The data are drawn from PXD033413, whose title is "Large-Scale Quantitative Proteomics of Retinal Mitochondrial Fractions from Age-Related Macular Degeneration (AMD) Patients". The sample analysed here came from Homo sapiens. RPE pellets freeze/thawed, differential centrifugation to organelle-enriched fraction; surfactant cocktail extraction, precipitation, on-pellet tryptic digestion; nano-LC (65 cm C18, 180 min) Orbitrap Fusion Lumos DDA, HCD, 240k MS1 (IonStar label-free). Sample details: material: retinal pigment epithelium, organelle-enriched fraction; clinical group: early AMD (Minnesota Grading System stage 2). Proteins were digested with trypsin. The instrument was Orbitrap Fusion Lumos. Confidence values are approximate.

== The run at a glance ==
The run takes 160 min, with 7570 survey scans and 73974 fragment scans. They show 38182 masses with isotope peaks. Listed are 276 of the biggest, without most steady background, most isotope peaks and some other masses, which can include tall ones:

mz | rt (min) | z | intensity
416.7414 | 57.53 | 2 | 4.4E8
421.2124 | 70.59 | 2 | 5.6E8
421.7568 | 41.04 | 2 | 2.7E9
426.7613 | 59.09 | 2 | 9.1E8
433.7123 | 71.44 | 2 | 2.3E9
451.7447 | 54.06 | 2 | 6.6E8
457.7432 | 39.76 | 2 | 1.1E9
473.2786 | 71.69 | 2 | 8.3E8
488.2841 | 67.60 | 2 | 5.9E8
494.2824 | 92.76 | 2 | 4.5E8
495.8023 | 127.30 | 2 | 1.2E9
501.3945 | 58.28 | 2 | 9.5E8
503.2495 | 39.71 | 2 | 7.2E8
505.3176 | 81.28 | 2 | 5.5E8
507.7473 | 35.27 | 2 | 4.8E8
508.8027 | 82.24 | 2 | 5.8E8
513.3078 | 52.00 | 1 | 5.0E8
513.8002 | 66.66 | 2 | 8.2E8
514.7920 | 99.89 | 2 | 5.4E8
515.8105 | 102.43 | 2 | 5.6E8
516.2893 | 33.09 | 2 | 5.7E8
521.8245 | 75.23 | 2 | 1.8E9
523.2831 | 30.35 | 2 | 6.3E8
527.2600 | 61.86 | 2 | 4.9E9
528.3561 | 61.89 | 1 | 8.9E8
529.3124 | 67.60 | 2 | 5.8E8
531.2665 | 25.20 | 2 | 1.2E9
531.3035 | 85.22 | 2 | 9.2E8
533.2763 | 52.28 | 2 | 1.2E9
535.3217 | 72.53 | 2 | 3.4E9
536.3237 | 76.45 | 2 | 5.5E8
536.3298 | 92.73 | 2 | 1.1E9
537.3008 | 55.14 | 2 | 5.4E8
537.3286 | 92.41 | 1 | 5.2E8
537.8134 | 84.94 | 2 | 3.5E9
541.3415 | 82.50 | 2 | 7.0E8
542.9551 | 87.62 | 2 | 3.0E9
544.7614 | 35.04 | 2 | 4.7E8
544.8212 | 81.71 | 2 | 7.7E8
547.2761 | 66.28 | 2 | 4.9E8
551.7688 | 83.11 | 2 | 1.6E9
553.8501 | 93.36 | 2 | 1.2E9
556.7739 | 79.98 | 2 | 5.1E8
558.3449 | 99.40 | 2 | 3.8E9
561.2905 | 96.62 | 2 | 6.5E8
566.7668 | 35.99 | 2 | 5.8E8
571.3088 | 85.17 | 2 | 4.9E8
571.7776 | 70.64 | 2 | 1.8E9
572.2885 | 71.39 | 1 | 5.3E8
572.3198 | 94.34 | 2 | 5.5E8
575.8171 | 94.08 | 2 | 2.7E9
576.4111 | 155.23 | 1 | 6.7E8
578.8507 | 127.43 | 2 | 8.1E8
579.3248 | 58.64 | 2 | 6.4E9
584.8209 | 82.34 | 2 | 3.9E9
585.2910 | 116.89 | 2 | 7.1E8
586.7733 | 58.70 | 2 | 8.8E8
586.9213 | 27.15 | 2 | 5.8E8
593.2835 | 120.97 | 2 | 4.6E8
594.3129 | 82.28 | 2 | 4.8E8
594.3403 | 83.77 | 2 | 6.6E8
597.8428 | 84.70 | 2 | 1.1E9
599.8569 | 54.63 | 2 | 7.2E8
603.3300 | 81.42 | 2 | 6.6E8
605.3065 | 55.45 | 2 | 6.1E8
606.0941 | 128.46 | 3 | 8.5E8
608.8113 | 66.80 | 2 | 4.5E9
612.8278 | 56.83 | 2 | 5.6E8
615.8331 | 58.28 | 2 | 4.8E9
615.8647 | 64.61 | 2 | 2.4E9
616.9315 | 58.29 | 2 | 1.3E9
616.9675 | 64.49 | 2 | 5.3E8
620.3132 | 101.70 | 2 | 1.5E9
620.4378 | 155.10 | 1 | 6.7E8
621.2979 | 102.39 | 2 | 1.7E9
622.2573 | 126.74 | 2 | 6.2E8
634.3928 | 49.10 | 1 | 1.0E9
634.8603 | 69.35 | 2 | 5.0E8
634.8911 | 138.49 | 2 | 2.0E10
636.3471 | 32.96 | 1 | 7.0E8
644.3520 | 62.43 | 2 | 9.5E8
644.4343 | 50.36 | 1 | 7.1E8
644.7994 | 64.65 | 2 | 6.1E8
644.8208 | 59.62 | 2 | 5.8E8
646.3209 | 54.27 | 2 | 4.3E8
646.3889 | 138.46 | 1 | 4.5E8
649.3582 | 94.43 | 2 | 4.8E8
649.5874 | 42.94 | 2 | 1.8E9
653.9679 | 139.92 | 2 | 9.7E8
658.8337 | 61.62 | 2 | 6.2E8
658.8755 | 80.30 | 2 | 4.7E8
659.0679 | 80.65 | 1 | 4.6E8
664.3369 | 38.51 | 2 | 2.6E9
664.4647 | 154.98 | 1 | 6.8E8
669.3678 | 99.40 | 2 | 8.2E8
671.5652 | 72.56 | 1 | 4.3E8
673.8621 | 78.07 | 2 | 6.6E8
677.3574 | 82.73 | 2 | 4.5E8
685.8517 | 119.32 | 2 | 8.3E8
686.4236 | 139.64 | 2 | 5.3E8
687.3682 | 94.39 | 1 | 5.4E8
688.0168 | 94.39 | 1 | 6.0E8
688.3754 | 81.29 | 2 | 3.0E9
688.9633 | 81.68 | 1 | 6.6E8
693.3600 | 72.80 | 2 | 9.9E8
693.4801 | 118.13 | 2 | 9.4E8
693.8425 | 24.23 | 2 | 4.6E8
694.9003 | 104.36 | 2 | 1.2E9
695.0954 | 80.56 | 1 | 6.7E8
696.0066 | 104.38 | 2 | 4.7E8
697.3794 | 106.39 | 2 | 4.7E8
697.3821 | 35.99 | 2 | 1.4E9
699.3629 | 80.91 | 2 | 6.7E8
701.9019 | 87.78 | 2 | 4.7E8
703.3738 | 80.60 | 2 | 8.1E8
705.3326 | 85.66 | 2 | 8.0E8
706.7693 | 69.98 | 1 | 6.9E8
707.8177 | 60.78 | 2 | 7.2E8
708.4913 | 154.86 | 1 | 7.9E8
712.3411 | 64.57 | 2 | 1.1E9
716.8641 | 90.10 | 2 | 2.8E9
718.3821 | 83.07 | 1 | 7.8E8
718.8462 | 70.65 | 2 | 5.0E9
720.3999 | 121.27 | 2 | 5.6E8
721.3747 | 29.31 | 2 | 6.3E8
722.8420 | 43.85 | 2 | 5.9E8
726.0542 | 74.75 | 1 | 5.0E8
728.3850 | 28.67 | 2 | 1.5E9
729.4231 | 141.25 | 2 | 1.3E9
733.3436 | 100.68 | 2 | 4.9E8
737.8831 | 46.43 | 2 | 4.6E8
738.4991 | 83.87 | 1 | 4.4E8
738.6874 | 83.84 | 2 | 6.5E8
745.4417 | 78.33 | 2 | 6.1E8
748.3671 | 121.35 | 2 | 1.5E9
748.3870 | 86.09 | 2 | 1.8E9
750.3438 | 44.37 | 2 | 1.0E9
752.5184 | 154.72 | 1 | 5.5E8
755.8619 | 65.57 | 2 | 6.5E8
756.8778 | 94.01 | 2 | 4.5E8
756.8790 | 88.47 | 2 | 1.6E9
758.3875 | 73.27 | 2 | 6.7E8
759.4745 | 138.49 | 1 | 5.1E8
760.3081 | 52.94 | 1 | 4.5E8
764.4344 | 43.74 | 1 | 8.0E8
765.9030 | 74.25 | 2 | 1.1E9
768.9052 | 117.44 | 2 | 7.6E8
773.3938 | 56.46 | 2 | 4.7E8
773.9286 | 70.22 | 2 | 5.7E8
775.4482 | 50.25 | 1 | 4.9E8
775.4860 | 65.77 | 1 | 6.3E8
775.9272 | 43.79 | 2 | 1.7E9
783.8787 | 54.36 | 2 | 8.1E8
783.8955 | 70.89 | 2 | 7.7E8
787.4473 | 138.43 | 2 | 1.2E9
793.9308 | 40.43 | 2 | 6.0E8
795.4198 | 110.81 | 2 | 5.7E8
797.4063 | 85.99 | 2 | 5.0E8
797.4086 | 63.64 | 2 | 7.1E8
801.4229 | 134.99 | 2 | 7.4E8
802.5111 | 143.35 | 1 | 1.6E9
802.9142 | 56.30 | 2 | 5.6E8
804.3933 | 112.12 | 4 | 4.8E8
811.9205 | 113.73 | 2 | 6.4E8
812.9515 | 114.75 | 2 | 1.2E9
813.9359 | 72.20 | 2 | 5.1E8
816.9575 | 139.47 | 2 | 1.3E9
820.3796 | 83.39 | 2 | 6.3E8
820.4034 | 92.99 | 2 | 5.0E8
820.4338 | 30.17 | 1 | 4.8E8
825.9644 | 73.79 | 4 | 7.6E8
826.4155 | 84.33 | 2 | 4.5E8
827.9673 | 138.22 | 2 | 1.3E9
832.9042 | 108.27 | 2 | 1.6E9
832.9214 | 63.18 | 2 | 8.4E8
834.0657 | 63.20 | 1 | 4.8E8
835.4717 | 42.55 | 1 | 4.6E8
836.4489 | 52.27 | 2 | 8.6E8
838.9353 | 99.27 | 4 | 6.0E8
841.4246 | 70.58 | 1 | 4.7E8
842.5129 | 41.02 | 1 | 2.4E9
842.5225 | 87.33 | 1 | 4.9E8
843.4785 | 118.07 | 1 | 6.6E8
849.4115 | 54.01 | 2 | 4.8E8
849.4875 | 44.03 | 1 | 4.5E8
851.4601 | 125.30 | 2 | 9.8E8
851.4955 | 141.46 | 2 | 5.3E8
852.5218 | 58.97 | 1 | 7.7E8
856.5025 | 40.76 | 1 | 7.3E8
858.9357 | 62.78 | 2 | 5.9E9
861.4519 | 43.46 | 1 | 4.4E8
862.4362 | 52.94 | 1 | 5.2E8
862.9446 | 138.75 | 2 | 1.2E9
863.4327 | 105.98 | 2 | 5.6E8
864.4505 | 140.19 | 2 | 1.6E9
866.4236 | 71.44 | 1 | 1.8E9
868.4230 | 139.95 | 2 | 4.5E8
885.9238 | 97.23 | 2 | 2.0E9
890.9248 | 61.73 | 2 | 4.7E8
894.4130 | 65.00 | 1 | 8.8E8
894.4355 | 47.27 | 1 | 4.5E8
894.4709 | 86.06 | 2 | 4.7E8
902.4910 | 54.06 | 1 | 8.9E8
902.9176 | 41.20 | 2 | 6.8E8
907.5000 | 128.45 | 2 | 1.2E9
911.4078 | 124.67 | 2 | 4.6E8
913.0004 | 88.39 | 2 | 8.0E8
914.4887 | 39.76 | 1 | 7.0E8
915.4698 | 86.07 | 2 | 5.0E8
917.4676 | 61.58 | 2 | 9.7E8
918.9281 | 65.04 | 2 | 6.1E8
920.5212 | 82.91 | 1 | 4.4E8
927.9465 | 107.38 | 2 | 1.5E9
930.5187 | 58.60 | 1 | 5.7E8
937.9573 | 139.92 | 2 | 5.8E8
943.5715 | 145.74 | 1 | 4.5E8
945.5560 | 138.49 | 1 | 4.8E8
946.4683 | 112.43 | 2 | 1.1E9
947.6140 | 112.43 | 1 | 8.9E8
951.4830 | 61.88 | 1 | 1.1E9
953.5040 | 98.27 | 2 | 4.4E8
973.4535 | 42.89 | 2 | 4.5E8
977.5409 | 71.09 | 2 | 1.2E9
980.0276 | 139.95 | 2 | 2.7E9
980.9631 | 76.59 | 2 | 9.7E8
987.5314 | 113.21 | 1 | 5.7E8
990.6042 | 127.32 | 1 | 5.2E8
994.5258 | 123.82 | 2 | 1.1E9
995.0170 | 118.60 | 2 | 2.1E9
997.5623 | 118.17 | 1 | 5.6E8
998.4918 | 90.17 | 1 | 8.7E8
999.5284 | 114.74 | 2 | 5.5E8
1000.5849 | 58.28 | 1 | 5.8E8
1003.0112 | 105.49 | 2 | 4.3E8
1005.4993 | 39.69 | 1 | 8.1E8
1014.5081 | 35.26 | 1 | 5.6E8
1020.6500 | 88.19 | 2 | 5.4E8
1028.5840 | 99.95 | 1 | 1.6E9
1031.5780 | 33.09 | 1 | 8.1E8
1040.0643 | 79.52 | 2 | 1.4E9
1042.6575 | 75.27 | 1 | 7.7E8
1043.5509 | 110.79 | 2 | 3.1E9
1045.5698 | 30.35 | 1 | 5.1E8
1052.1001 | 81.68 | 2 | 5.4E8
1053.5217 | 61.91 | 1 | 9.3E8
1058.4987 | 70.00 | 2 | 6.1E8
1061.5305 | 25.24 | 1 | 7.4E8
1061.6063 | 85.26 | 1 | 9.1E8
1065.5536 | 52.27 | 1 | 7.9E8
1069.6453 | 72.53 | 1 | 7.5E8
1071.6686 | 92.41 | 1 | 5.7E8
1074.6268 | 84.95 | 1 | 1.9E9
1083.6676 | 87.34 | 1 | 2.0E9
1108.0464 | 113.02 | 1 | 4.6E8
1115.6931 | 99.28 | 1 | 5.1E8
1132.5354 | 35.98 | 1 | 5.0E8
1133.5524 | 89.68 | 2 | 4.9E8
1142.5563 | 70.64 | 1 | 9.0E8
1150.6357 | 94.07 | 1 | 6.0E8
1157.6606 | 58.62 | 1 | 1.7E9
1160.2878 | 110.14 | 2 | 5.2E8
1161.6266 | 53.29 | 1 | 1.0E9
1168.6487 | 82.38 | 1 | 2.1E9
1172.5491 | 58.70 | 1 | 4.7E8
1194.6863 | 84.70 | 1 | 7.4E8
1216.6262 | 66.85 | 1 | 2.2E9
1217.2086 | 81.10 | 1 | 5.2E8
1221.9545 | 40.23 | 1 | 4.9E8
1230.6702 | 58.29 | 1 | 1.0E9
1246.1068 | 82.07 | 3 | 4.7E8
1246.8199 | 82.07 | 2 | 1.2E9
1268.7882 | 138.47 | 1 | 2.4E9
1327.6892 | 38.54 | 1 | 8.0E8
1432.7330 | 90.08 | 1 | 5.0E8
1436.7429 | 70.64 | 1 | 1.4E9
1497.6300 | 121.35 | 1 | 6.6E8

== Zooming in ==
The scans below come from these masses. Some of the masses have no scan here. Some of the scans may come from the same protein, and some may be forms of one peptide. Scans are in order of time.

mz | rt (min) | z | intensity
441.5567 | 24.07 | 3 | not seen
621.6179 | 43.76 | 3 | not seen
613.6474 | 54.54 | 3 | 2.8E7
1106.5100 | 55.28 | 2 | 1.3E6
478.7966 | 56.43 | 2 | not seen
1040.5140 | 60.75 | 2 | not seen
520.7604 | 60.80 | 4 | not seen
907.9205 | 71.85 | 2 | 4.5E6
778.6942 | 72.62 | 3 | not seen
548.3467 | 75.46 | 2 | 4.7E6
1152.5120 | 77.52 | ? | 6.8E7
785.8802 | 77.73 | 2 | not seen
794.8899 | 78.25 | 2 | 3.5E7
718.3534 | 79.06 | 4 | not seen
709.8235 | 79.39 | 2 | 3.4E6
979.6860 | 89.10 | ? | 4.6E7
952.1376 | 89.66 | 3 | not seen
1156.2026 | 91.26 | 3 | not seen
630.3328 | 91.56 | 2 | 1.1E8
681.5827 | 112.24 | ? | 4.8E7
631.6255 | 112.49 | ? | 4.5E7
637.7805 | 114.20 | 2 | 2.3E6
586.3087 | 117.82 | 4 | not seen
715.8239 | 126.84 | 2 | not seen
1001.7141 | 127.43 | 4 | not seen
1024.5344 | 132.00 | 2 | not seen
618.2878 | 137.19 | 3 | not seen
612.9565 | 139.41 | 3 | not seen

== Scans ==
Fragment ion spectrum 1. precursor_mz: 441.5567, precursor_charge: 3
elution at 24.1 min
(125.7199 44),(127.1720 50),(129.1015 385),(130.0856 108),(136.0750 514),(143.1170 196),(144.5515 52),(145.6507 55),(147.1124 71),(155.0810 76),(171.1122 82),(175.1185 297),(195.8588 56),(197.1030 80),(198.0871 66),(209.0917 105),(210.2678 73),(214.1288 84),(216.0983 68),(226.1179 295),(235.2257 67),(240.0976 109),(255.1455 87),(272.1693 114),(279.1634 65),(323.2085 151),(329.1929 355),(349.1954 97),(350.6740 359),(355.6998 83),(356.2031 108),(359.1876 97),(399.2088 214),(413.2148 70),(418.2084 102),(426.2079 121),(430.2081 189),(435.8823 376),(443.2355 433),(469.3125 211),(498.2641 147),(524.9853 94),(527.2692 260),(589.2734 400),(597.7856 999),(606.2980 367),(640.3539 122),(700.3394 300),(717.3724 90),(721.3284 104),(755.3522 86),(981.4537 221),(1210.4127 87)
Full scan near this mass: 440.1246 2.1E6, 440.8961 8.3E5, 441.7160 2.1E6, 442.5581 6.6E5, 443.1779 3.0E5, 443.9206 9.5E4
Fragment matches: 136.0750 [imm. Y], 155.0810 [internal GP], 175.1185 [y1], 214.1288 [internal GR], 255.1455 [y2-NH3], 272.1693 [y2], 329.1929 [y3], 350.6740 [b6-NH3++], 359.1876 [b6++], 426.2079 [y4-NH3], 435.8823 [precursor-NH3+++], 443.2355 [y4], 589.2734 [y5-NH3], 597.7856 [y10++], 606.2980 [y5], 700.3394 [b6-NH3], 717.3724 [b6], 721.3284 [y6]
Sequences that fit:
1. KGRPYDYNGPR | 99%
Source protein: Protein disulfide-isomerase A4 (PDIA4, P13667)

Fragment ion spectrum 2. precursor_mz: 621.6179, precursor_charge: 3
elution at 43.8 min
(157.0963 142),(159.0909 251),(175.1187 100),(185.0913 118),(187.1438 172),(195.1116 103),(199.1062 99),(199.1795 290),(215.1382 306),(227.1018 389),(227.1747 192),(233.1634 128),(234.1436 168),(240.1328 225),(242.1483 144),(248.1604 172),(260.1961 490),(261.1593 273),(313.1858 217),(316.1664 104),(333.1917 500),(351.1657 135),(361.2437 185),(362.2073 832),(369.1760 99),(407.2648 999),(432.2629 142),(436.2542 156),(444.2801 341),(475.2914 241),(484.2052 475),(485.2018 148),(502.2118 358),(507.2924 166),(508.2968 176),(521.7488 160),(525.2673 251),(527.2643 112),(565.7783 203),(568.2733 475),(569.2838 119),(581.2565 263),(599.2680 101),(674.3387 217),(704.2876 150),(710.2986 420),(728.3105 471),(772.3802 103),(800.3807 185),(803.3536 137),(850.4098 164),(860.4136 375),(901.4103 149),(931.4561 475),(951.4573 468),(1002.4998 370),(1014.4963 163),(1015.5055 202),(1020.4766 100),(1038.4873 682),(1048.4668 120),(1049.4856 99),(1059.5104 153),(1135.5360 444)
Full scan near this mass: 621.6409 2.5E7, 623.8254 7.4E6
Fragment matches: 159.0909 [imm. W], 185.0913 [b3-H2O++], 240.1328 [b2-H2O], 316.1664 [y2-NH3], 333.1917 [y2], 369.1760 [b3-H2O], 432.2629 [y3], 484.2052 [b4-H2O], 502.2118 [b4], 568.2733 [y10++], 581.2565 [b5-H2O], 599.2680 [b5], 710.2986 [b6-H2O], 728.3105 [b6], 803.3536 [y14++], 850.4098 [y7], 951.4573 [y8], 1020.4766 [y9-H2O], 1038.4873 [y9], 1135.5360 [y10]
Sequences that fit:
1. EKEDPEPSTD(-h2o)GTYVWK | 60%
2. EKEDPEPSTDGT(-h2o)YVWK | 20%
Source protein: Prenylcysteine oxidase 1 (PCYOX1, Q9UHG3)

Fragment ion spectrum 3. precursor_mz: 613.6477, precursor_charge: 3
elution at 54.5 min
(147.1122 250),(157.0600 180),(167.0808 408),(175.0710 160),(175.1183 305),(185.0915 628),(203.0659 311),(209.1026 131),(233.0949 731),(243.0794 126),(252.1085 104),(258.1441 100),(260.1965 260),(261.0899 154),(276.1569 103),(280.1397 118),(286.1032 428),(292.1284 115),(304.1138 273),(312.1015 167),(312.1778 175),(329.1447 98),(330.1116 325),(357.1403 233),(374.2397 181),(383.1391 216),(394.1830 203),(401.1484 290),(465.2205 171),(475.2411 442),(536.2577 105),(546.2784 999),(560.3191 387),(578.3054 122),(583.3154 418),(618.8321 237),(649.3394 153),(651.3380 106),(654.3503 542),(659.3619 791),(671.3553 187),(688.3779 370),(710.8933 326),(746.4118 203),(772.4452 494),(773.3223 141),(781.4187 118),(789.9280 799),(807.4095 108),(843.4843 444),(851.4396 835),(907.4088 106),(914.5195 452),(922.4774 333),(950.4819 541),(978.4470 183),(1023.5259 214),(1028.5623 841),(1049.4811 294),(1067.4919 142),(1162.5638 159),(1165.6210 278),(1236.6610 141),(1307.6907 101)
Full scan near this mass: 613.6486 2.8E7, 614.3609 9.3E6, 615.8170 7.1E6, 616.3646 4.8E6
Fragment matches: 175.1183 [y1], 209.1026 [internal AH], 233.0949 [a2], 243.0794 [b2-H2O], 252.1085 [internal HN], 261.0899 [b2], 280.1397 [internal AAH], 312.1778 [y2], 330.1116 [b3-H2O], 394.1830 [internal AAHN], 401.1484 [b4-H2O], 475.2411 [y3], 546.2784 [y4], 583.3154 [y10++], 618.8321 [y11++], 654.3503 [y12++], 659.3619 [y5], 710.8933 [y13++], 746.4118 [y14++], 772.4452 [y6], 781.4187 [y15-NH3++], 789.9280 [y15++], 843.4843 [y7], 907.4088 [b9-H2O], 914.5195 [y8], 978.4470 [b10-H2O], 1028.5623 [y9], 1049.4811 [b11-H2O], 1067.4919 [b11], 1162.5638 [b12-H2O], 1165.6210 [y10], 1236.6610 [y11], 1307.6907 [y12]
Sequences that fit:
1. EMSAIAAHNAALLAYHR | 99%
Source protein: Prenylcysteine oxidase 1 (PCYOX1, Q9UHG3)

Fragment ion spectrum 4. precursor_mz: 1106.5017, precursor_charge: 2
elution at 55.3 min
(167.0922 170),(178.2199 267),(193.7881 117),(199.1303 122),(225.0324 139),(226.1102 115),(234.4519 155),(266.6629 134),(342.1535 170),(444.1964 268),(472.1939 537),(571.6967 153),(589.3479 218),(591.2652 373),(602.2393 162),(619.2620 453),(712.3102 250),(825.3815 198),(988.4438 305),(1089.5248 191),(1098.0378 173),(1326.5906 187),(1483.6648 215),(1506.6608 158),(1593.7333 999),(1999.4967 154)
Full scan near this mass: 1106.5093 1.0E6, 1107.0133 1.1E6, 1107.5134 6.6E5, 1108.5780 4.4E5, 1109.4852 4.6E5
Fragment matches: 342.1535 [internal GHF], 444.1964 [a4], 472.1939 [b4], 591.2652 [a5], 602.2393 [b5-NH3], 619.2620 [b5], 712.3102 [y6], 825.3815 [y7], 988.4438 [y8], 1326.5906 [y11], 1483.6648 [b13-NH3], 1593.7333 [y14]
Sequences that fit:
1. NYGHFPGINSHYLGGC(cam)QYK | 90%
Source protein: Calcium-independent phospholipase A2-gamma (PNPLA8, Q9NP80)

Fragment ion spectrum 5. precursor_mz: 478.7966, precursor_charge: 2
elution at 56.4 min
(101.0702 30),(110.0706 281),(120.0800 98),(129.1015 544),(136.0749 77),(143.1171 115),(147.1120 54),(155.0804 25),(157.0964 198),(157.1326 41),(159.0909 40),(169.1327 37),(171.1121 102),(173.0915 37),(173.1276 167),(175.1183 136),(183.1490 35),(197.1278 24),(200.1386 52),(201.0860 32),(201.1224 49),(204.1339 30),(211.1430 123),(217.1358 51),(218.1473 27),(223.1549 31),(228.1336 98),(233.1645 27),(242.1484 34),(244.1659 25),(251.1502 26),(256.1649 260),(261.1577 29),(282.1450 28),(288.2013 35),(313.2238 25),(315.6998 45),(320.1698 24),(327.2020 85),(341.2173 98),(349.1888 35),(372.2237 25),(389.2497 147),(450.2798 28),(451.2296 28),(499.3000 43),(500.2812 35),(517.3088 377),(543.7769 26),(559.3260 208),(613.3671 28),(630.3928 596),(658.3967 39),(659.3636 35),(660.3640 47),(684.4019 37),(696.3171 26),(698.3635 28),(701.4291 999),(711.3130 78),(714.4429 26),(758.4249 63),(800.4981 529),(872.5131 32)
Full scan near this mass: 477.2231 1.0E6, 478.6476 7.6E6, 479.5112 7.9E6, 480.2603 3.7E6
Fragment matches: 101.0702 [imm. Q], 129.1015 [a2], 143.1171 [internal VA-CO], 157.0964 [b2], 171.1121 [internal VA], 175.1183 [y1], 242.1484 [internal LQ], 256.1649 [b3], 288.2013 [y2], 315.6998 [y5++], 327.2020 [b4], 372.2237 [y3-NH3], 389.2497 [y3], 499.3000 [y4-H2O], 500.2812 [y4-NH3], 517.3088 [y4], 613.3671 [y5-NH3], 630.3928 [y5], 684.4019 [y6-NH3], 701.4291 [y6], 800.4981 [y7]
Sequences that fit:
1. GVVALQTLR | 99%
Source protein: Calcium-independent phospholipase A2-gamma (PNPLA8, Q9NP80)

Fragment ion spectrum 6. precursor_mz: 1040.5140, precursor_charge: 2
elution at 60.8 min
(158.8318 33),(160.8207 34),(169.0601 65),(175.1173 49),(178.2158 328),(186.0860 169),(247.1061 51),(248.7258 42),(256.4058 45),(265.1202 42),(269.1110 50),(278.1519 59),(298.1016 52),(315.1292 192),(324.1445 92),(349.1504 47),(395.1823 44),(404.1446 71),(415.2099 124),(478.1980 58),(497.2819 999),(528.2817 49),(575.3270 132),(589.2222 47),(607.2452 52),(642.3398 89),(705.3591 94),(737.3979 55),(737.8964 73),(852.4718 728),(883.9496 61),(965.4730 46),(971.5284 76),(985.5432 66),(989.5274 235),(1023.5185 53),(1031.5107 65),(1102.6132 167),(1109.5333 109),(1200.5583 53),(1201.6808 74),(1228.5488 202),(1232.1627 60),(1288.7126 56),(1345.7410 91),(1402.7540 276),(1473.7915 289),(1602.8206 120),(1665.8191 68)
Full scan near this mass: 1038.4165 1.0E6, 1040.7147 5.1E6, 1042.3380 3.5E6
Fragment matches: 169.0601 [b2-NH3], 186.0860 [b2], 278.1519 [y2], 298.1016 [b3-NH3], 315.1292 [b3], 415.2099 [y3], 478.1980 [b4], 575.3270 [internal PLNLH], 589.2222 [b5-H2O], 642.3398 [y5], 737.3979 [y14++], 737.8964 [y14++ iso1], 852.4718 [y7], 989.5274 [y8], 1031.5107 [precursor-H2O++], 1102.6132 [y9], 1200.5583 [a12], 1201.6808 [y10], 1228.5488 [b12], 1288.7126 [y11], 1345.7410 [y12], 1402.7540 [y13], 1473.7915 [y14], 1602.8206 [y15], 1665.8191 [b16]
Sequences that fit:
1. GQEYEAGGSVIHPLNLHMK | 99%
Source protein: Prenylcysteine oxidase 1 (PCYOX1, Q9UHG3)

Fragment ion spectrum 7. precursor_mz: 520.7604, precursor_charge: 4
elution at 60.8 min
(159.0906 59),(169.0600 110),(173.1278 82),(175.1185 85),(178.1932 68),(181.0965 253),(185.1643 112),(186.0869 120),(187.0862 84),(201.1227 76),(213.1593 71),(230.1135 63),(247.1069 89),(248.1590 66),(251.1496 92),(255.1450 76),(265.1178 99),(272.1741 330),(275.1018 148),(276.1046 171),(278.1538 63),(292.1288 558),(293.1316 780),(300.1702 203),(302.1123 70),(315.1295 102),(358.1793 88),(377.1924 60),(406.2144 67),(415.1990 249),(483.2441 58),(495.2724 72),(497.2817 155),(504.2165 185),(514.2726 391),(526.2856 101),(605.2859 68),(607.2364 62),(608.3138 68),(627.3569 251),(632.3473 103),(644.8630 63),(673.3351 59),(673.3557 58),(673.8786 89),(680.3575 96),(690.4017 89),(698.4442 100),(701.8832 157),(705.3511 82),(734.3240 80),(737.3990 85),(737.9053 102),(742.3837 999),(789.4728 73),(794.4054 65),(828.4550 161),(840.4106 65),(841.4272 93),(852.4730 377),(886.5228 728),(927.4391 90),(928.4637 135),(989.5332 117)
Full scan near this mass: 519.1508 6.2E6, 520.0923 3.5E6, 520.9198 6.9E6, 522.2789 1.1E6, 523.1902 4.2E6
The same neutral mass as scan 6, in a different charge state and at about the same time. Recurring here: scan 6's b2, b3, y2, y7, y8 and y14++.
Fragment matches: 169.0600 [b2-NH3], 186.0869 [b2], 278.1538 [y2], 315.1295 [b3], 495.2724 [y8++], 607.2364 [b5], 644.8630 [y11++], 701.8832 [y13++], 737.3990 [y14++], 737.9053 [y14++ iso1], 852.4730 [y7], 989.5332 [y8]
Sequences that fit:
1. GQEYEAGGSVIHPLNLHMK | 90%
Source protein: Prenylcysteine oxidase 1 (PCYOX1, Q9UHG3)

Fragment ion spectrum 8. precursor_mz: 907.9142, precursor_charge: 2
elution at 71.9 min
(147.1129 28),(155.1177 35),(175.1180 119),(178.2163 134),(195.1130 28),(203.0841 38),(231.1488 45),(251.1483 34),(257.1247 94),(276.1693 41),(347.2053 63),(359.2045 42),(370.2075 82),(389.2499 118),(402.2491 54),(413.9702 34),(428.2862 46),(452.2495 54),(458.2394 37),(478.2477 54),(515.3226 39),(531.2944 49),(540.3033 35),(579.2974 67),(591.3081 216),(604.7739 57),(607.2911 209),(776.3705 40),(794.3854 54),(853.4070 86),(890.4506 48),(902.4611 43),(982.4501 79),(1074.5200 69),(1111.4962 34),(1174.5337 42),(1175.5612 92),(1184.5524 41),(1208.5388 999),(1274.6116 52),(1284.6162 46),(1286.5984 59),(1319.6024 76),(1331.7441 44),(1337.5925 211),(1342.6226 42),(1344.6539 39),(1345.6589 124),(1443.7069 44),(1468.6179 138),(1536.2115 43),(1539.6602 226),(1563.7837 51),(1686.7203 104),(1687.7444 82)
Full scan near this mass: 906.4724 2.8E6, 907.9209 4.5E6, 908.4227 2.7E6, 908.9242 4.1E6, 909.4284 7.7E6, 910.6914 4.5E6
Fragment matches: 175.1180 [y1], 203.0841 [internal AM], 276.1693 [b2], 347.2053 [b3], 389.2499 [y3], 478.2477 [b4], 579.2974 [a5], 591.3081 [y5], 604.7739 [y10++], 607.2911 [b5], 853.4070 [y7], 982.4501 [y8], 1111.4962 [y9], 1208.5388 [y10], 1337.5925 [y11], 1468.6179 [y12], 1539.6602 [y13], 1686.7203 [y14]
Sequences that fit:
1. KFAMEPEEFDSDTLR | 99%
Source protein: Protein disulfide-isomerase A4 (PDIA4, P13667)

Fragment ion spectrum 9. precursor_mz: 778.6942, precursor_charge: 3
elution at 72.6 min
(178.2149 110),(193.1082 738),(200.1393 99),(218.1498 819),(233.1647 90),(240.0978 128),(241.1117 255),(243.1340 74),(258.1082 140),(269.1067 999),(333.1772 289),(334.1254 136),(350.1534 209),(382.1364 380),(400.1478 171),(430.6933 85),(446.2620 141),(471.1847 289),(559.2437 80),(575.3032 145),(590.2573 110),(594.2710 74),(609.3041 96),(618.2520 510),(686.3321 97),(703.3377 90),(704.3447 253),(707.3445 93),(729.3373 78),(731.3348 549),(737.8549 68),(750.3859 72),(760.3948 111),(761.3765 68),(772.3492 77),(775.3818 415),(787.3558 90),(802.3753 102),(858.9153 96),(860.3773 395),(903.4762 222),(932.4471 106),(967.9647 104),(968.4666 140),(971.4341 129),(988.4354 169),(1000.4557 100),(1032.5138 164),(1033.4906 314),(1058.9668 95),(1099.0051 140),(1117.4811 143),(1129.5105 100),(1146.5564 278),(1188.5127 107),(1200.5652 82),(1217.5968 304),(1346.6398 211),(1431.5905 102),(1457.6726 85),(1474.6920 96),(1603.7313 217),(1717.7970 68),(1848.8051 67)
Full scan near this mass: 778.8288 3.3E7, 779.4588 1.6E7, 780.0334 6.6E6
Fragment matches: 200.1393 [y2-H2O], 218.1498 [y2], 240.0978 [internal EQ-H2O], 241.1117 [a2], 243.1340 [internal IE], 258.1082 [internal EQ], 269.1067 [b2], 333.1772 [y3], 334.1254 [internal MMA], 350.1534 [internal MAF], 382.1364 [b3-H2O], 400.1478 [b3], 430.6933 [b7++], 446.2620 [y4], 471.1847 [b4], 559.2437 [b9++], 575.3032 [y5], 590.2573 [a5], 609.3041 [y11++], 618.2520 [b5], 686.3321 [y6-H2O], 703.3377 [a6], 704.3447 [y6], 729.3373 [y13-NH3++], 731.3348 [b6], 737.8549 [y13++], 775.3818 [y7], 802.3753 [y14++], 858.9153 [y15++], 860.3773 [b7], 903.4762 [y8], 932.4471 [y16++], 967.9647 [y17++], 968.4666 [y17++ iso1], 988.4354 [b8], 1032.5138 [y9], 1033.4906 [y18++], 1058.9668 [b18++], 1099.0051 [y19++], 1117.4811 [b9], 1146.5564 [y10], 1188.5127 [b10], 1200.5652 [y11-NH3], 1217.5968 [y11], 1346.6398 [y12], 1431.5905 [b12], 1457.6726 [y13-NH3], 1474.6920 [y13], 1603.7313 [y14]
Sequences that fit:
1. HMMAFIEQEANEKAEEIDAK | 99%
Source protein: V-type proton ATPase subunit E 1 (ATP6V1E1, P36543) (or a close relative)

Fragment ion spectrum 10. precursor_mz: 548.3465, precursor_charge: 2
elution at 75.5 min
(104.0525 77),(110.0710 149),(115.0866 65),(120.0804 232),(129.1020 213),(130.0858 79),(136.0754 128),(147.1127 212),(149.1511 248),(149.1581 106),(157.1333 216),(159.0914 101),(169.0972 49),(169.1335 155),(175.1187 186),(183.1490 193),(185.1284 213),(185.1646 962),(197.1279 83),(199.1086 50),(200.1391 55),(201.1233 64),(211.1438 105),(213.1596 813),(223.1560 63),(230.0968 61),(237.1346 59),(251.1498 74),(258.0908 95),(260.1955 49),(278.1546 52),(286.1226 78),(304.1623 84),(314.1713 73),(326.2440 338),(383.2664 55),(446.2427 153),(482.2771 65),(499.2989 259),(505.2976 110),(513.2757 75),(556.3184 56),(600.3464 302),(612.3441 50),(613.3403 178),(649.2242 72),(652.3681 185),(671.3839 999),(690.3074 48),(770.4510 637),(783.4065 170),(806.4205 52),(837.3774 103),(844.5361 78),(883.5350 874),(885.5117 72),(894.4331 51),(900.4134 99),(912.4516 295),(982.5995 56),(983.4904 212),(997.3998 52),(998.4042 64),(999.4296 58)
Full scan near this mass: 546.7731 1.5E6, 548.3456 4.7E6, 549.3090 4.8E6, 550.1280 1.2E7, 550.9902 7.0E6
Fragment matches: 175.1187 [y1], 183.1490 [internal PL-CO], 185.1646 [a2], 199.1086 [internal TP], 211.1438 [internal PL], 213.1596 [b2], 326.2440 [b3], 383.2664 [internal VLVA], 482.2771 [y4-NH3], 499.2989 [y4], 600.3464 [y5], 671.3839 [y6], 770.4510 [y7], 883.5350 [y8], 982.5995 [y9]
Sequences that fit:
1. IVLVATPLNR | 99%
Source protein: Prenylcysteine oxidase 1 (PCYOX1, Q9UHG3)

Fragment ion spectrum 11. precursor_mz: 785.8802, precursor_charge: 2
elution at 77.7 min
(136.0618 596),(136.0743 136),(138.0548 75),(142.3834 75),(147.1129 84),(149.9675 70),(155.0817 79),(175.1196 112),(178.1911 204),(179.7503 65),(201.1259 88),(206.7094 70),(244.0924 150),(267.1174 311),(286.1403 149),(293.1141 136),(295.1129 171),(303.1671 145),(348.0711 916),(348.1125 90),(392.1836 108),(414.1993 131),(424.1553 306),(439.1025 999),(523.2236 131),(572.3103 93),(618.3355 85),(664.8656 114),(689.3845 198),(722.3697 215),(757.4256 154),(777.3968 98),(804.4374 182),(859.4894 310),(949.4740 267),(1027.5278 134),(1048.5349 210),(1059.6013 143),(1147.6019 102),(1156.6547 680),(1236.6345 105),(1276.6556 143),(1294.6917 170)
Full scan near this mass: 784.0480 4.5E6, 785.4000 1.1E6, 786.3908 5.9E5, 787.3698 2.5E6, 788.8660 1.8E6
Fragment matches: 136.0743 [imm. Y], 175.1196 [y1], 267.1174 [a2], 295.1129 [b2], 392.1836 [internal YEV], 424.1553 [b3], 523.2236 [b4], 949.4740 [y8], 1048.5349 [y9], 1147.6019 [y10], 1276.6556 [y11]
Sequences that fit:
1. MYEVVYQIGT(-h2o)ETR | 15%
2. MYEVVYQIGTET(-h2o)R | 15%
3. MYEVVYQIGTE(-h2o)TR | 5%
Source protein: Prenylcysteine oxidase 1 (PCYOX1, Q9UHG3), if the peptide is right

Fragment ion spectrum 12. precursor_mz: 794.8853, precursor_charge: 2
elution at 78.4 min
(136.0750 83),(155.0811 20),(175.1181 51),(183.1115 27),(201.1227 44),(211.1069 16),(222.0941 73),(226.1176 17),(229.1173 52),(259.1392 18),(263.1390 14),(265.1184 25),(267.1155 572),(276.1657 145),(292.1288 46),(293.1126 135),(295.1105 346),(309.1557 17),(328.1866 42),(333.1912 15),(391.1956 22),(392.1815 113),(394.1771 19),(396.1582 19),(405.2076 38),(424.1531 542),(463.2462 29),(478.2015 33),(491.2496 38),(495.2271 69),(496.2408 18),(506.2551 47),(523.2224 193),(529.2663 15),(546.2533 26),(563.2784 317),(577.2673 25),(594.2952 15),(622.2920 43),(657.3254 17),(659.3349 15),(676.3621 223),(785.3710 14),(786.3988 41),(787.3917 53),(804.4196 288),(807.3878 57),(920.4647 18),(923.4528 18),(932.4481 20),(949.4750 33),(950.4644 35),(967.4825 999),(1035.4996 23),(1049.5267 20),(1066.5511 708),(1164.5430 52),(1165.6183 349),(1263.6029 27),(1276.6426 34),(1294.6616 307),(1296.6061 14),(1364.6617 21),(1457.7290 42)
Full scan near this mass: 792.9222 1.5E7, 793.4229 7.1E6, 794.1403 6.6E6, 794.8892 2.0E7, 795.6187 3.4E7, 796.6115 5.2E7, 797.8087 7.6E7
Fragment matches: 136.0750 [imm. Y], 175.1181 [y1], 201.1227 [internal EV-CO], 211.1069 [internal EV-H2O], 229.1173 [internal EV], 259.1392 [y2-NH3], 263.1390 [internal VY], 265.1184 [internal YE-CO], 267.1155 [a2], 276.1657 [y2], 292.1288 [internal YQ], 293.1126 [internal YE], 295.1105 [b2], 328.1866 [internal EVV], 391.1956 [internal VYQ], 392.1815 [internal YEV], 396.1582 [a3], 405.2076 [y3], 424.1531 [b3], 491.2496 [internal YEVV], 495.2271 [a4], 506.2551 [y4], 523.2224 [b4], 546.2533 [y5-NH3], 563.2784 [y5], 594.2952 [a5], 622.2920 [b5], 659.3349 [y6-NH3], 676.3621 [y6], 787.3917 [y7-NH3], 804.4196 [y7], 949.4750 [y8-H2O], 950.4644 [y8-NH3], 967.4825 [y8], 1049.5267 [y9-NH3], 1066.5511 [y9], 1165.6183 [y10], 1276.6426 [y11-H2O], 1294.6616 [y11], 1457.7290 [y12]
Sequences that fit:
1. MYEVVYQIGTETR | 99%
Source protein: Prenylcysteine oxidase 1 (PCYOX1, Q9UHG3)

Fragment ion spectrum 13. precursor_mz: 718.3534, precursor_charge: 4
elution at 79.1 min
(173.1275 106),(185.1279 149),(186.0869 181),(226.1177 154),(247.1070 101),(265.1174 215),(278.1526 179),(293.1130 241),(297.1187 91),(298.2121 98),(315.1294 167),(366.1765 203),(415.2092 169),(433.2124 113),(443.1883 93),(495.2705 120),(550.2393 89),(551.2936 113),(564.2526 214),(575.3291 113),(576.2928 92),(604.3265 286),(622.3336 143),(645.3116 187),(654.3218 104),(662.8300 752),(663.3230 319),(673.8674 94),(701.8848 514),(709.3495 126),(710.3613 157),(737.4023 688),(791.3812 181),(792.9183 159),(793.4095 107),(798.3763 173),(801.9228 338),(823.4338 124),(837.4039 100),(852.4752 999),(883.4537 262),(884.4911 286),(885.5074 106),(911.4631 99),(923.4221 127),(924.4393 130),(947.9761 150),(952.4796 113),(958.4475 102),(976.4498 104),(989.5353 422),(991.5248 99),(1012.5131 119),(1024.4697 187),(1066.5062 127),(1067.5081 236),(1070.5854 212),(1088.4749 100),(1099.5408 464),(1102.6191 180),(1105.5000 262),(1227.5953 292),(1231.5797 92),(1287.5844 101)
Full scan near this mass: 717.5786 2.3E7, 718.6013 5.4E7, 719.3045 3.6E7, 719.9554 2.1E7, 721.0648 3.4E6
Relative to scan 6, this peptide measures about 790.37 Da heavier. Shared peaks include scan 6's y2, y3, y7, y8, y9 and y14++. Moved by the same mass: scan 6's b2 to 976.4498 (b9 here), b3 to 1105.5000 (b10 here).
Fragment matches: 185.1279 [b2], 186.0869 [internal QG], 265.1174 [internal EY-CO], 278.1526 [y2], 293.1130 [internal EY], 297.1187 [internal GQE-H2O], 315.1294 [internal GQE], 415.2092 [y3], 433.2124 [b4], 443.1883 [internal QGQE], 495.2705 [y8++], 564.2526 [b5], 575.3291 [internal PLNLH], 645.3116 [b6-H2O], 663.3230 [b6], 701.8848 [y13++], 737.4023 [y14++], 791.3812 [b7], 792.9183 [y15-H2O++], 793.4095 [y15-NH3++], 801.9228 [y15++], 852.4752 [y7], 883.4537 [y16++], 947.9761 [y17++], 958.4475 [b9-H2O], 976.4498 [b9], 989.5353 [y8], 1088.4749 [b10-NH3], 1102.6191 [y9], 1105.5000 [b10]
Sequences that fit:
1. LATM(ox)MVQGQEYEAGGSVIHPLNLHMK | 80%
2. LATMM(ox)VQGQEYEAGGSVIHPLNLHMK | 20%
Source protein: Prenylcysteine oxidase 1 (PCYOX1, Q9UHG3)

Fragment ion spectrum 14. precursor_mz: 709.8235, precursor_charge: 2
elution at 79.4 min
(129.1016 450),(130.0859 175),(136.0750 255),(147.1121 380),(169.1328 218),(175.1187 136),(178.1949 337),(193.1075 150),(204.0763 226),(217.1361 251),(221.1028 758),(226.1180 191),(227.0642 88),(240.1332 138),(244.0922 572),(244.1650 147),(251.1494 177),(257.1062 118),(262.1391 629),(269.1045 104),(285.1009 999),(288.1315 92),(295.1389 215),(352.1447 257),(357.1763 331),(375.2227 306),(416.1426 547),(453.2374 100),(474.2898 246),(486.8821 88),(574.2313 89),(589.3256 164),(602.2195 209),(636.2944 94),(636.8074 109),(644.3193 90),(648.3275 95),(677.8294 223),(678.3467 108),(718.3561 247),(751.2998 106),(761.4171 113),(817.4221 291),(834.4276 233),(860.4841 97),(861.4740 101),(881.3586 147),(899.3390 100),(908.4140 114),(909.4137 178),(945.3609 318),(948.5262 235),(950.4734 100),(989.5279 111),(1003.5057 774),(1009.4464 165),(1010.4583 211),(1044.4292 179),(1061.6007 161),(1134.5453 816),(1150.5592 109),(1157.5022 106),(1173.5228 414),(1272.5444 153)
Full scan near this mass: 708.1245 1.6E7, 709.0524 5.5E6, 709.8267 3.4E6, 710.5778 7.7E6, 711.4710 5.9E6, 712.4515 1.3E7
Fragment matches: 129.1016 [y1-H2O], 130.0859 [y1-NH3], 147.1121 [y1], 221.1028 [b2-CH4SO], 257.1062 [a2], 262.1391 [y2], 269.1045 [internal HM], 285.1009 [b2], 352.1447 [b3-CH4SO], 375.2227 [y3], 416.1426 [b3], 474.2898 [y4], 589.3256 [y5], 602.2195 [b4], 677.8294 [precursor-CH4SO++], 718.3561 [y6], 817.4221 [y7], 881.3586 [b7-CH4SO], 945.3609 [b7], 1003.5057 [y8], 1044.4292 [b8], 1134.5453 [y9], 1157.5022 [b9], 1272.5444 [b10]
Sequences that fit:
1. M(ox)HMWVEDVLDK | 99%
Source protein: Prenylcysteine oxidase 1 (PCYOX1, Q9UHG3)

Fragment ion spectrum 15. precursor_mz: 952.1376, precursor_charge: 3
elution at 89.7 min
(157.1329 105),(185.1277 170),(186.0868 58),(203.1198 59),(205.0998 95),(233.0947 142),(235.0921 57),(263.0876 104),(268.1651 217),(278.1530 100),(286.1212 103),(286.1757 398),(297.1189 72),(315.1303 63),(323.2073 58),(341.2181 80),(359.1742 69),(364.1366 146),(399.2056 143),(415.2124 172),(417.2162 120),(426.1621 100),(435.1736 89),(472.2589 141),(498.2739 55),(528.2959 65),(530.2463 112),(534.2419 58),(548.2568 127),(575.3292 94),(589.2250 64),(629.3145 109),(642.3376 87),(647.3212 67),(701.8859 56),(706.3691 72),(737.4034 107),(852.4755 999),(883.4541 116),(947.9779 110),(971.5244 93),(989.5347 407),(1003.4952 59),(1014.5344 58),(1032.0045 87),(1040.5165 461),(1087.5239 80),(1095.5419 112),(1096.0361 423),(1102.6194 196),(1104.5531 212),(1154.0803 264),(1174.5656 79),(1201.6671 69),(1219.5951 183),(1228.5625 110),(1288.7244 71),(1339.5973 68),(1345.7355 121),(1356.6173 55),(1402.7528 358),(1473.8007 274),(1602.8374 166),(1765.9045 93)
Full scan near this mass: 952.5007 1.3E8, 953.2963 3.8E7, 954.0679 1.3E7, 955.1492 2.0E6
Compared with scan 6, the neutral mass is about 774.38 Da heavier. Shared peaks include that scan's y8, y9, y11, y12, y13, y14, y14++ and y15.
Fragment matches: 157.1329 [a2], 185.1277 [b2], 186.0868 [internal QG], 205.0998 [internal TM-CO], 233.0947 [internal TM], 235.0921 [internal MM-CO], 263.0876 [internal MM], 268.1651 [b3-H2O], 278.1530 [y2], 286.1757 [b3], 297.1189 [internal GQE-H2O], 315.1303 [internal GQE], 341.2181 [internal LNL], 359.1742 [internal MVQ], 364.1366 [internal TMM], 399.2056 [b4-H2O], 415.2124 [y3], 417.2162 [b4], 435.1736 [internal ATMM], 528.2959 [y4], 530.2463 [b5-H2O], 548.2568 [b5], 575.3292 [internal PLNLH], 629.3145 [b6-H2O], 642.3376 [y5], 647.3212 [b6], 701.8859 [y13++], 706.3691 [internal PLNLHM], 737.4034 [y14++], 852.4755 [y7], 883.4541 [y16++], 947.9779 [y17++], 989.5347 [y8], 1003.4952 [y18-NH3++], 1032.0045 [y19-NH3++], 1040.5165 [y19++], 1095.5419 [y20-H2O++], 1096.0361 [y20-NH3++], 1102.6194 [y9], 1104.5531 [y20++], 1154.0803 [y21++], 1219.5951 [y22++], 1288.7244 [y11], 1345.7355 [y12], 1402.7528 [y13], 1473.8007 [y14], 1602.8374 [y15], 1765.9045 [y16]
Sequences that fit:
1. LATMMVQGQEYEAGGSVIHPLNLHMK | 99%
Source protein: Prenylcysteine oxidase 1 (PCYOX1, Q9UHG3)

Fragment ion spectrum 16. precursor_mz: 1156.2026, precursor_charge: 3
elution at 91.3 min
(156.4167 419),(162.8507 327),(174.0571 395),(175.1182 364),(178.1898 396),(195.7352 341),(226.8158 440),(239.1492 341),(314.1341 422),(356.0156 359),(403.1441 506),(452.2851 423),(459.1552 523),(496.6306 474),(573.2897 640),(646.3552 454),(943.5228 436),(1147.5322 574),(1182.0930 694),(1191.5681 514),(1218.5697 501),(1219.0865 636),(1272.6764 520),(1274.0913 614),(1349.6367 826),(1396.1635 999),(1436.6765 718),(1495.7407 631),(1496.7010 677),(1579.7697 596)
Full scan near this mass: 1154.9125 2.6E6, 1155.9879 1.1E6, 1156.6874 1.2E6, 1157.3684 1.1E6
Fragment matches: 174.0571 [b1], 175.1182 [y1], 314.1341 [internal SPE], 459.1552 [b4-H2O], 646.3552 [y5], 1191.5681 [y11], 1218.5697 [y25++], 1274.0913 [y26-NH3++], 1349.6367 [y13], 1436.6765 [y14], 1495.7407 [y30++]
Sequences that fit:
1. (ac)-MESSPESLQPLEHGVAAGPASGTGSSQEGLQETR | 60%
Source protein: Ubiquitin carboxyl-terminal hydrolase MINDY-2 (MINDY2, Q8NBR6), if the peptide is right

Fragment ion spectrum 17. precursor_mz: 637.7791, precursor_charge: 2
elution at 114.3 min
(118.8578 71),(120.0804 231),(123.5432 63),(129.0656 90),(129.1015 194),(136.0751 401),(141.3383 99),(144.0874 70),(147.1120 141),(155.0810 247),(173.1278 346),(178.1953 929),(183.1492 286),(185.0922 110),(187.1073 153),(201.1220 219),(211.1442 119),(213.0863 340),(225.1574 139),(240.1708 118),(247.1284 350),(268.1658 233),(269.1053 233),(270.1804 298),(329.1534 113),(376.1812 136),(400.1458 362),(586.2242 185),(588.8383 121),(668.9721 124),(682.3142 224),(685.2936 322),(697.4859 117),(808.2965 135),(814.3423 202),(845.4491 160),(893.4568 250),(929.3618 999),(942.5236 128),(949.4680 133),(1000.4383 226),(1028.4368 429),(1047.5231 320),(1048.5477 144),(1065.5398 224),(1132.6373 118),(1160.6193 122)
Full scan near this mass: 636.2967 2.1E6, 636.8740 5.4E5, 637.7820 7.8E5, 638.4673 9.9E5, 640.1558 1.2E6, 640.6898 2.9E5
Fragment matches: 247.1284 [y2], 269.1053 [b2], 400.1458 [b3], 586.2242 [b4], 685.2936 [b5], 814.3423 [b6], 929.3618 [b7], 1000.4383 [a8], 1028.4368 [b8]
Sequences that fit:
1. MHMWVEDVLD | 99%
Source protein: Prenylcysteine oxidase 1 (PCYOX1, Q9UHG3)

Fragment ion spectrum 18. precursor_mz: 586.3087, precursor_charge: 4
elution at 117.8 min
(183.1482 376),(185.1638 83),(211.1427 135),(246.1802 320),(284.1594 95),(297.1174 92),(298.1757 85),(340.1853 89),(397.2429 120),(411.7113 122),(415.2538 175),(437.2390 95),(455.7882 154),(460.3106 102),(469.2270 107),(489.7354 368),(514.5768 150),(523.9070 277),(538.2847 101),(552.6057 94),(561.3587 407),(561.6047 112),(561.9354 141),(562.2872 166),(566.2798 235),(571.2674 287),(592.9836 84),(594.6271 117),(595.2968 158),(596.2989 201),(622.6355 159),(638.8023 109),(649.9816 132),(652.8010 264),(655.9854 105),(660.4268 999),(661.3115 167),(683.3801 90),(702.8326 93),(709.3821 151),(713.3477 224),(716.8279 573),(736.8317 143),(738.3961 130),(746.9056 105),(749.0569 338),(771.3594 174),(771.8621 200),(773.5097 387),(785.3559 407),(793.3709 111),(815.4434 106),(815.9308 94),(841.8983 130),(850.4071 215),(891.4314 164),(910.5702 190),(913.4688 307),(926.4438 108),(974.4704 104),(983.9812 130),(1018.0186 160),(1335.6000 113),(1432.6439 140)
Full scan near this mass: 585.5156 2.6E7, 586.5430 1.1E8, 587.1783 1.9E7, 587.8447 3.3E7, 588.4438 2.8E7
Fragment matches: 183.1482 [internal PI-CO], 211.1427 [internal PI], 246.1802 [y2], 340.1853 [internal PIE], 415.2538 [internal IVTT], 437.2390 [b4], 455.7882 [y8++], 460.3106 [y4], 469.2270 [internal PIEE], 489.7354 [b8++], 523.9070 [b12+++], 538.2847 [a5], 561.3587 [y5], 561.6047 [b13+++], 561.9354 [b13+++ iso1], 566.2798 [b5], 571.2674 [b9++], 592.9836 [y14+++], 594.6271 [b14+++], 652.8010 [b10++], 660.4268 [y6], 713.3477 [b6], 716.8279 [b11++], 738.3961 [y12-NH3++], 746.9056 [y12++], 749.0569 [y18+++], 773.5097 [y7], 785.3559 [b12++], 815.4434 [y13++], 841.8983 [b13++], 850.4071 [b7], 891.4314 [b14++], 910.5702 [y8], 1018.0186 [y16++], 1432.6439 [b11]
Sequences that fit:
1. PPIEEFHQYYQHIVTTLVK | 99%
Source protein: Prenylcysteine oxidase 1 (PCYOX1, Q9UHG3)

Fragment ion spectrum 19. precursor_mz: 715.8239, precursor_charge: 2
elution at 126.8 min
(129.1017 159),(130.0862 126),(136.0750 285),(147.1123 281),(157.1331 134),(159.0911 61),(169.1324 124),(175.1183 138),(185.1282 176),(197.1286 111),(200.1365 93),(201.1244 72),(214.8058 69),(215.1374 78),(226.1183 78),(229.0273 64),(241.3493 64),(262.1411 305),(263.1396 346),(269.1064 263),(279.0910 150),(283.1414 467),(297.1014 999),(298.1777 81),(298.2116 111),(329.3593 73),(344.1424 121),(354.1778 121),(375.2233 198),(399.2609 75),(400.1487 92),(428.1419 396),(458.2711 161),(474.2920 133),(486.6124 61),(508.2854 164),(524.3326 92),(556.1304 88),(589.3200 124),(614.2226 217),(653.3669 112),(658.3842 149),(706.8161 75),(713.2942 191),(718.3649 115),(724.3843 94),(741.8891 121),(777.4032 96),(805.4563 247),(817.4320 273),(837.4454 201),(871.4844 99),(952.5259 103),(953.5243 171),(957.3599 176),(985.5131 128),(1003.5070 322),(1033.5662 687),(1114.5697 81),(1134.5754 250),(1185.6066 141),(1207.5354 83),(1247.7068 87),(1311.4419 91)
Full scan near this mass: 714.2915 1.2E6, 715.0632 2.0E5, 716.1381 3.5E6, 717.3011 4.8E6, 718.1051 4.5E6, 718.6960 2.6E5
Against scan 14, the neutral mass is about 12.00 Da heavier. Recurring here: that scan's y1, y2, y3, y4, y5, y6, y7 and y8. Shifted by that mass: scan 14's b2 to 297.1014, b3 to 428.1419, b4 to 614.2226, b7 to 957.3599.
Fragment matches: 129.1017 [y1-H2O], 130.0862 [y1-NH3], 147.1123 [y1], 159.0911 [imm. W], 262.1411 [y2], 269.1064 [a2], 279.0910 [b2-H2O], 297.1014 [b2], 344.1424 [internal VED], 375.2233 [y3], 400.1487 [a3], 428.1419 [b3], 474.2920 [y4], 589.3200 [y5], 614.2226 [b4], 706.8161 [precursor-H2O++], 713.2942 [b5], 718.3649 [y6], 817.4320 [y7], 957.3599 [b7], 1003.5070 [y8]
Sequences that fit:
1. (fo)-MHMWVEDVLDK | 90%
Source protein: Prenylcysteine oxidase 1 (PCYOX1, Q9UHG3)

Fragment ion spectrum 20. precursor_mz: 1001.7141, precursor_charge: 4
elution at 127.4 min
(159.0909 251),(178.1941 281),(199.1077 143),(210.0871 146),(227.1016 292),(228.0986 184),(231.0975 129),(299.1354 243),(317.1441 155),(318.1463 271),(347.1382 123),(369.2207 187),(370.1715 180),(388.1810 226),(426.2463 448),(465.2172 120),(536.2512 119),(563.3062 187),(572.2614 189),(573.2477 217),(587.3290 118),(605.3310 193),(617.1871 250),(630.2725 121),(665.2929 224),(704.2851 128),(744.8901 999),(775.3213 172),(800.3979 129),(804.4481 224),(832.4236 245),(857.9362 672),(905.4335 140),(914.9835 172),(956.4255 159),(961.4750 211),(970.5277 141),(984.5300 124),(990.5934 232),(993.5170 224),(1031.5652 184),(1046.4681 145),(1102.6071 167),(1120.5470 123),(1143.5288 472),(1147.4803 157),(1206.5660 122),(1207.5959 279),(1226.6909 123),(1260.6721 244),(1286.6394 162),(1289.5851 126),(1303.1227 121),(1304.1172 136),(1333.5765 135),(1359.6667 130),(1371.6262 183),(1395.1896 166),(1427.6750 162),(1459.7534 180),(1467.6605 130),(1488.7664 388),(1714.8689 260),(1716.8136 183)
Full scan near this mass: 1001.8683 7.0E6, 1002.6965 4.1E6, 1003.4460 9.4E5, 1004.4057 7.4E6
Fragment matches: 210.0871 [y3-NH3++], 228.0986 [b3-H2O], 299.1354 [b4-H2O], 317.1441 [b4], 318.1463 [internal PGY], 370.1715 [b5-H2O], 388.1810 [b5], 536.2512 [internal PGYFA], 572.2614 [y10++], 573.2477 [y4], 665.2929 [internal PGYFAE], 704.2851 [y5], 775.3213 [y6], 961.4750 [y18-H2O++], 1046.4681 [y9], 1143.5288 [y10], 1303.1227 [y24++], 1359.6667 [y25++], 1371.6262 [y12], 1395.1896 [y26++], 1467.6605 [y13-NH3]
Sequences that fit:
1. ASSAAPGYFAEYALGN(deam)DLHQDGGLLLNNPSALAMHEC(cam)K | 55%
2. ASSAAPGYFAEYALGNDLHQ(deam)DGGLLLNNPSALAMHEC(cam)K | 10%
3. ASSAAPGYFAEYALGNDLHQDGGLLLNN(deam)PSALAMHEC(cam)K | 5%
Source protein: Calcium-independent phospholipase A2-gamma (PNPLA8, Q9NP80), if the peptide is right

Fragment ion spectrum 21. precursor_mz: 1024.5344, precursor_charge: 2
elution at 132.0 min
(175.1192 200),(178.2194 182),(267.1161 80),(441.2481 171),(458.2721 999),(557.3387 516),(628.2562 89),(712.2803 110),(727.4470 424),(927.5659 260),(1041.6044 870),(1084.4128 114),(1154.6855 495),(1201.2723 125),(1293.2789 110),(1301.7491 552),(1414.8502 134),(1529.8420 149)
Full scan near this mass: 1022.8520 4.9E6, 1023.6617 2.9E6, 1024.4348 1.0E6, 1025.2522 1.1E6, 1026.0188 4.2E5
Fragment matches: 175.1192 [y1], 441.2481 [y4-NH3], 458.2721 [y4], 557.3387 [y5], 727.4470 [y7], 927.5659 [y9], 1041.6044 [y10], 1154.6855 [y11], 1301.7491 [y12], 1414.8502 [y13], 1529.8420 [y14]
Sequences that fit:
1. TTDNSDLFINSIGIVPSVR | 99%
Source protein: Prenylcysteine oxidase 1 (PCYOX1, Q9UHG3)

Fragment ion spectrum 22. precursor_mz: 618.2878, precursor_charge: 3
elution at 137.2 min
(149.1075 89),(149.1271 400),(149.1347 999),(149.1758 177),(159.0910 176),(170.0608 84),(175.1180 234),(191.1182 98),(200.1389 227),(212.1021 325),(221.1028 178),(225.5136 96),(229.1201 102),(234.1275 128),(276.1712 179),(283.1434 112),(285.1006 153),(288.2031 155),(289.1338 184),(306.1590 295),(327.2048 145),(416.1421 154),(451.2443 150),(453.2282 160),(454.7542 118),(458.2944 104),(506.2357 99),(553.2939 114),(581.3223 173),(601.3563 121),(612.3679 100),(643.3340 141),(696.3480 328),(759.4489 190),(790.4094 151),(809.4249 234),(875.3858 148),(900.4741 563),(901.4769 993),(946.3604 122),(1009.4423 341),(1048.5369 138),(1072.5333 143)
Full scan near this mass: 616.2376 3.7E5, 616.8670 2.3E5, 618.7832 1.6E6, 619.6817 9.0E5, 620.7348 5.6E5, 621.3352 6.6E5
Relative to scan 14, the neutral mass is about 434.21 Da heavier. Shared peaks include that scan's b2 and b3. Moved by the same mass: scan 14's y1 to 581.3223 (y4 here), y2 to 696.3480 (y5 here), y3 to 809.4249 (y6 here).
Fragment matches: 159.0910 [imm. W], 175.1180 [y1], 221.1028 [b2-CH4SO], 285.1006 [b2], 289.1338 [y2-NH3], 306.1590 [y2], 416.1421 [b3], 453.2282 [y3], 454.7542 [y7++], 581.3223 [y4], 696.3480 [y5], 809.4249 [y6]
Sequences that fit:
1. M(ox)HMWVEDVLDKFMR | 95%
Source protein: Prenylcysteine oxidase 1 (PCYOX1, Q9UHG3)

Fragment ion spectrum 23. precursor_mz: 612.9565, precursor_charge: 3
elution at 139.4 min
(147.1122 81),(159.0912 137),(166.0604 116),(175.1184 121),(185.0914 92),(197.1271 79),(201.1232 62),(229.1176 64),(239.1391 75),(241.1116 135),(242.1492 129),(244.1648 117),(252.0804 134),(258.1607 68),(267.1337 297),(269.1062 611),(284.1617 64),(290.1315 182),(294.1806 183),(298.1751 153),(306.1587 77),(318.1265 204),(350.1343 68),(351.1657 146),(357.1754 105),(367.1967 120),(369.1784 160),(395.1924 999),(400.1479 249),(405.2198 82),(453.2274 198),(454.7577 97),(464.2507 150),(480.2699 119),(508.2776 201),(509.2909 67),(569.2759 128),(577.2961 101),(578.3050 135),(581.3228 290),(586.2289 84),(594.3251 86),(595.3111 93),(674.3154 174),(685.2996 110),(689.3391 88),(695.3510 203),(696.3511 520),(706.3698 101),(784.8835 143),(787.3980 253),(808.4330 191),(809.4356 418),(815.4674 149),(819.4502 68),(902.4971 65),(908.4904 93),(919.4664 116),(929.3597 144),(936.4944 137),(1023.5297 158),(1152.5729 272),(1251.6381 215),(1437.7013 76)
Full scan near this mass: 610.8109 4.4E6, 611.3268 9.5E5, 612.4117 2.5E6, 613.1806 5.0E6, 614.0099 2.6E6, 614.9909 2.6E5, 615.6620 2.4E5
Against scan 22, the neutral mass is about 15.99 Da lighter. The peaks in common include scan 22's y1, y2, y3, y4, y5, y6 and y7++. Moved by the same mass: that scan's b2 to 269.1062, b3 to 400.1479.
Fragment matches: 159.0912 [imm. W], 175.1184 [y1], 201.1232 [internal VE-CO], 229.1176 [internal VE], 241.1116 [a2], 269.1062 [b2], 290.1315 [internal MW-CO], 306.1587 [y2], 318.1265 [internal MW], 400.1479 [b3], 405.2198 [y6++], 453.2274 [y3], 454.7577 [y7++], 569.2759 [y13+++], 581.3228 [y4], 586.2289 [b4], 685.2996 [b5], 696.3511 [y5], 784.8835 [y12++], 809.4356 [y6], 908.4904 [y7], 929.3597 [b7], 1023.5297 [y8], 1152.5729 [y9], 1251.6381 [y10], 1437.7013 [y11]
Sequences that fit:
1. MHMWVEDVLDKFMR | 99%
Source protein: Prenylcysteine oxidase 1 (PCYOX1, Q9UHG3)

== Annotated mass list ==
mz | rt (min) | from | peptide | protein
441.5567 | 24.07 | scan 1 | KGRPYDYNGPR | PDIA4
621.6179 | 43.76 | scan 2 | EKEDPEPSTD(-h2o)GTYVWK (site uncertain) | PCYOX1
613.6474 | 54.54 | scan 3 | EMSAIAAHNAALLAYHR | PCYOX1
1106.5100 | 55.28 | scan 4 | NYGHFPGINSHYLGGC(cam)QYK | PNPLA8
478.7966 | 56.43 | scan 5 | GVVALQTLR | PNPLA8
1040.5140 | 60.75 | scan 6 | GQEYEAGGSVIHPLNLHMK | PCYOX1
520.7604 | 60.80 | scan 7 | GQEYEAGGSVIHPLNLHMK | PCYOX1
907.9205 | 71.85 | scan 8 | KFAMEPEEFDSDTLR | PDIA4
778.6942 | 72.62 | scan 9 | HMMAFIEQEANEKAEEIDAK | ATP6V1E1 (or a close relative)
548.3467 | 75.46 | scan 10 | IVLVATPLNR | PCYOX1
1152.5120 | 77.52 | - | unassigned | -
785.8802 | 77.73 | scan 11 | MYEVVYQIGT(-h2o)ETR (only a guess) | PCYOX1, if the peptide is right
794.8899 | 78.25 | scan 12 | MYEVVYQIGTETR | PCYOX1
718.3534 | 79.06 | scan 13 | LATM(ox)MVQGQEYEAGGSVIHPLNLHMK (site uncertain) | PCYOX1
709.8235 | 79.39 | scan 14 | M(ox)HMWVEDVLDK | PCYOX1
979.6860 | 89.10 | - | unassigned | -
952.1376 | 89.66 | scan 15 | LATMMVQGQEYEAGGSVIHPLNLHMK | PCYOX1
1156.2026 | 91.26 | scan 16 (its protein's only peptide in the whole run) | (ac)-MESSPESLQPLEHGVAAGPASGTGSSQEGLQETR (uncertain) | MINDY2, if the peptide is right (rests on one peptide)
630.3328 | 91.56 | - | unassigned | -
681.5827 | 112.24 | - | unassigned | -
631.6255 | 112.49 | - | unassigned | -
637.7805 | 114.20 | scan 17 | MHMWVEDVLD | PCYOX1
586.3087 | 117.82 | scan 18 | PPIEEFHQYYQHIVTTLVK | PCYOX1
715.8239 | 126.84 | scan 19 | (fo)-MHMWVEDVLDK | PCYOX1
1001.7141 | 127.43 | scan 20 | ASSAAPGYFAEYALGN(deam)DLHQDGGLLLNNPSALAMHEC(cam)K (uncertain) | PNPLA8, if the peptide is right
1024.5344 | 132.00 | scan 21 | TTDNSDLFINSIGIVPSVR | PCYOX1
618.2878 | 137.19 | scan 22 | M(ox)HMWVEDVLDKFMR | PCYOX1
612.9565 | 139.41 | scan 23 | MHMWVEDVLDKFMR | PCYOX1

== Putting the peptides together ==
- Scans 1 and 8: 2 peptides of Protein disulfide-isomerase A4 (PDIA4, P13667). These scans cover residues 260-270 and 485-499 of its 645 residues.
- Scans 2, 3, 6, 7, 10, 12, 13, 14, 15, 17, 18, 19, 21, 22 and 23: 11 peptides of Prenylcysteine oxidase 1 (PCYOX1, Q9UHG3). These scans cover residues 75-100, 152-165, 292-304, 310-319, 331-349, 372-406 and 468-484 of its 505 residues. Scan 11 may belong here too.
- Scans 4 and 5: 2 peptides of Calcium-independent phospholipase A2-gamma (PNPLA8, Q9NP80). These scans cover residues 454-462 and 582-600 of its 782 residues. Scan 20 may belong here too.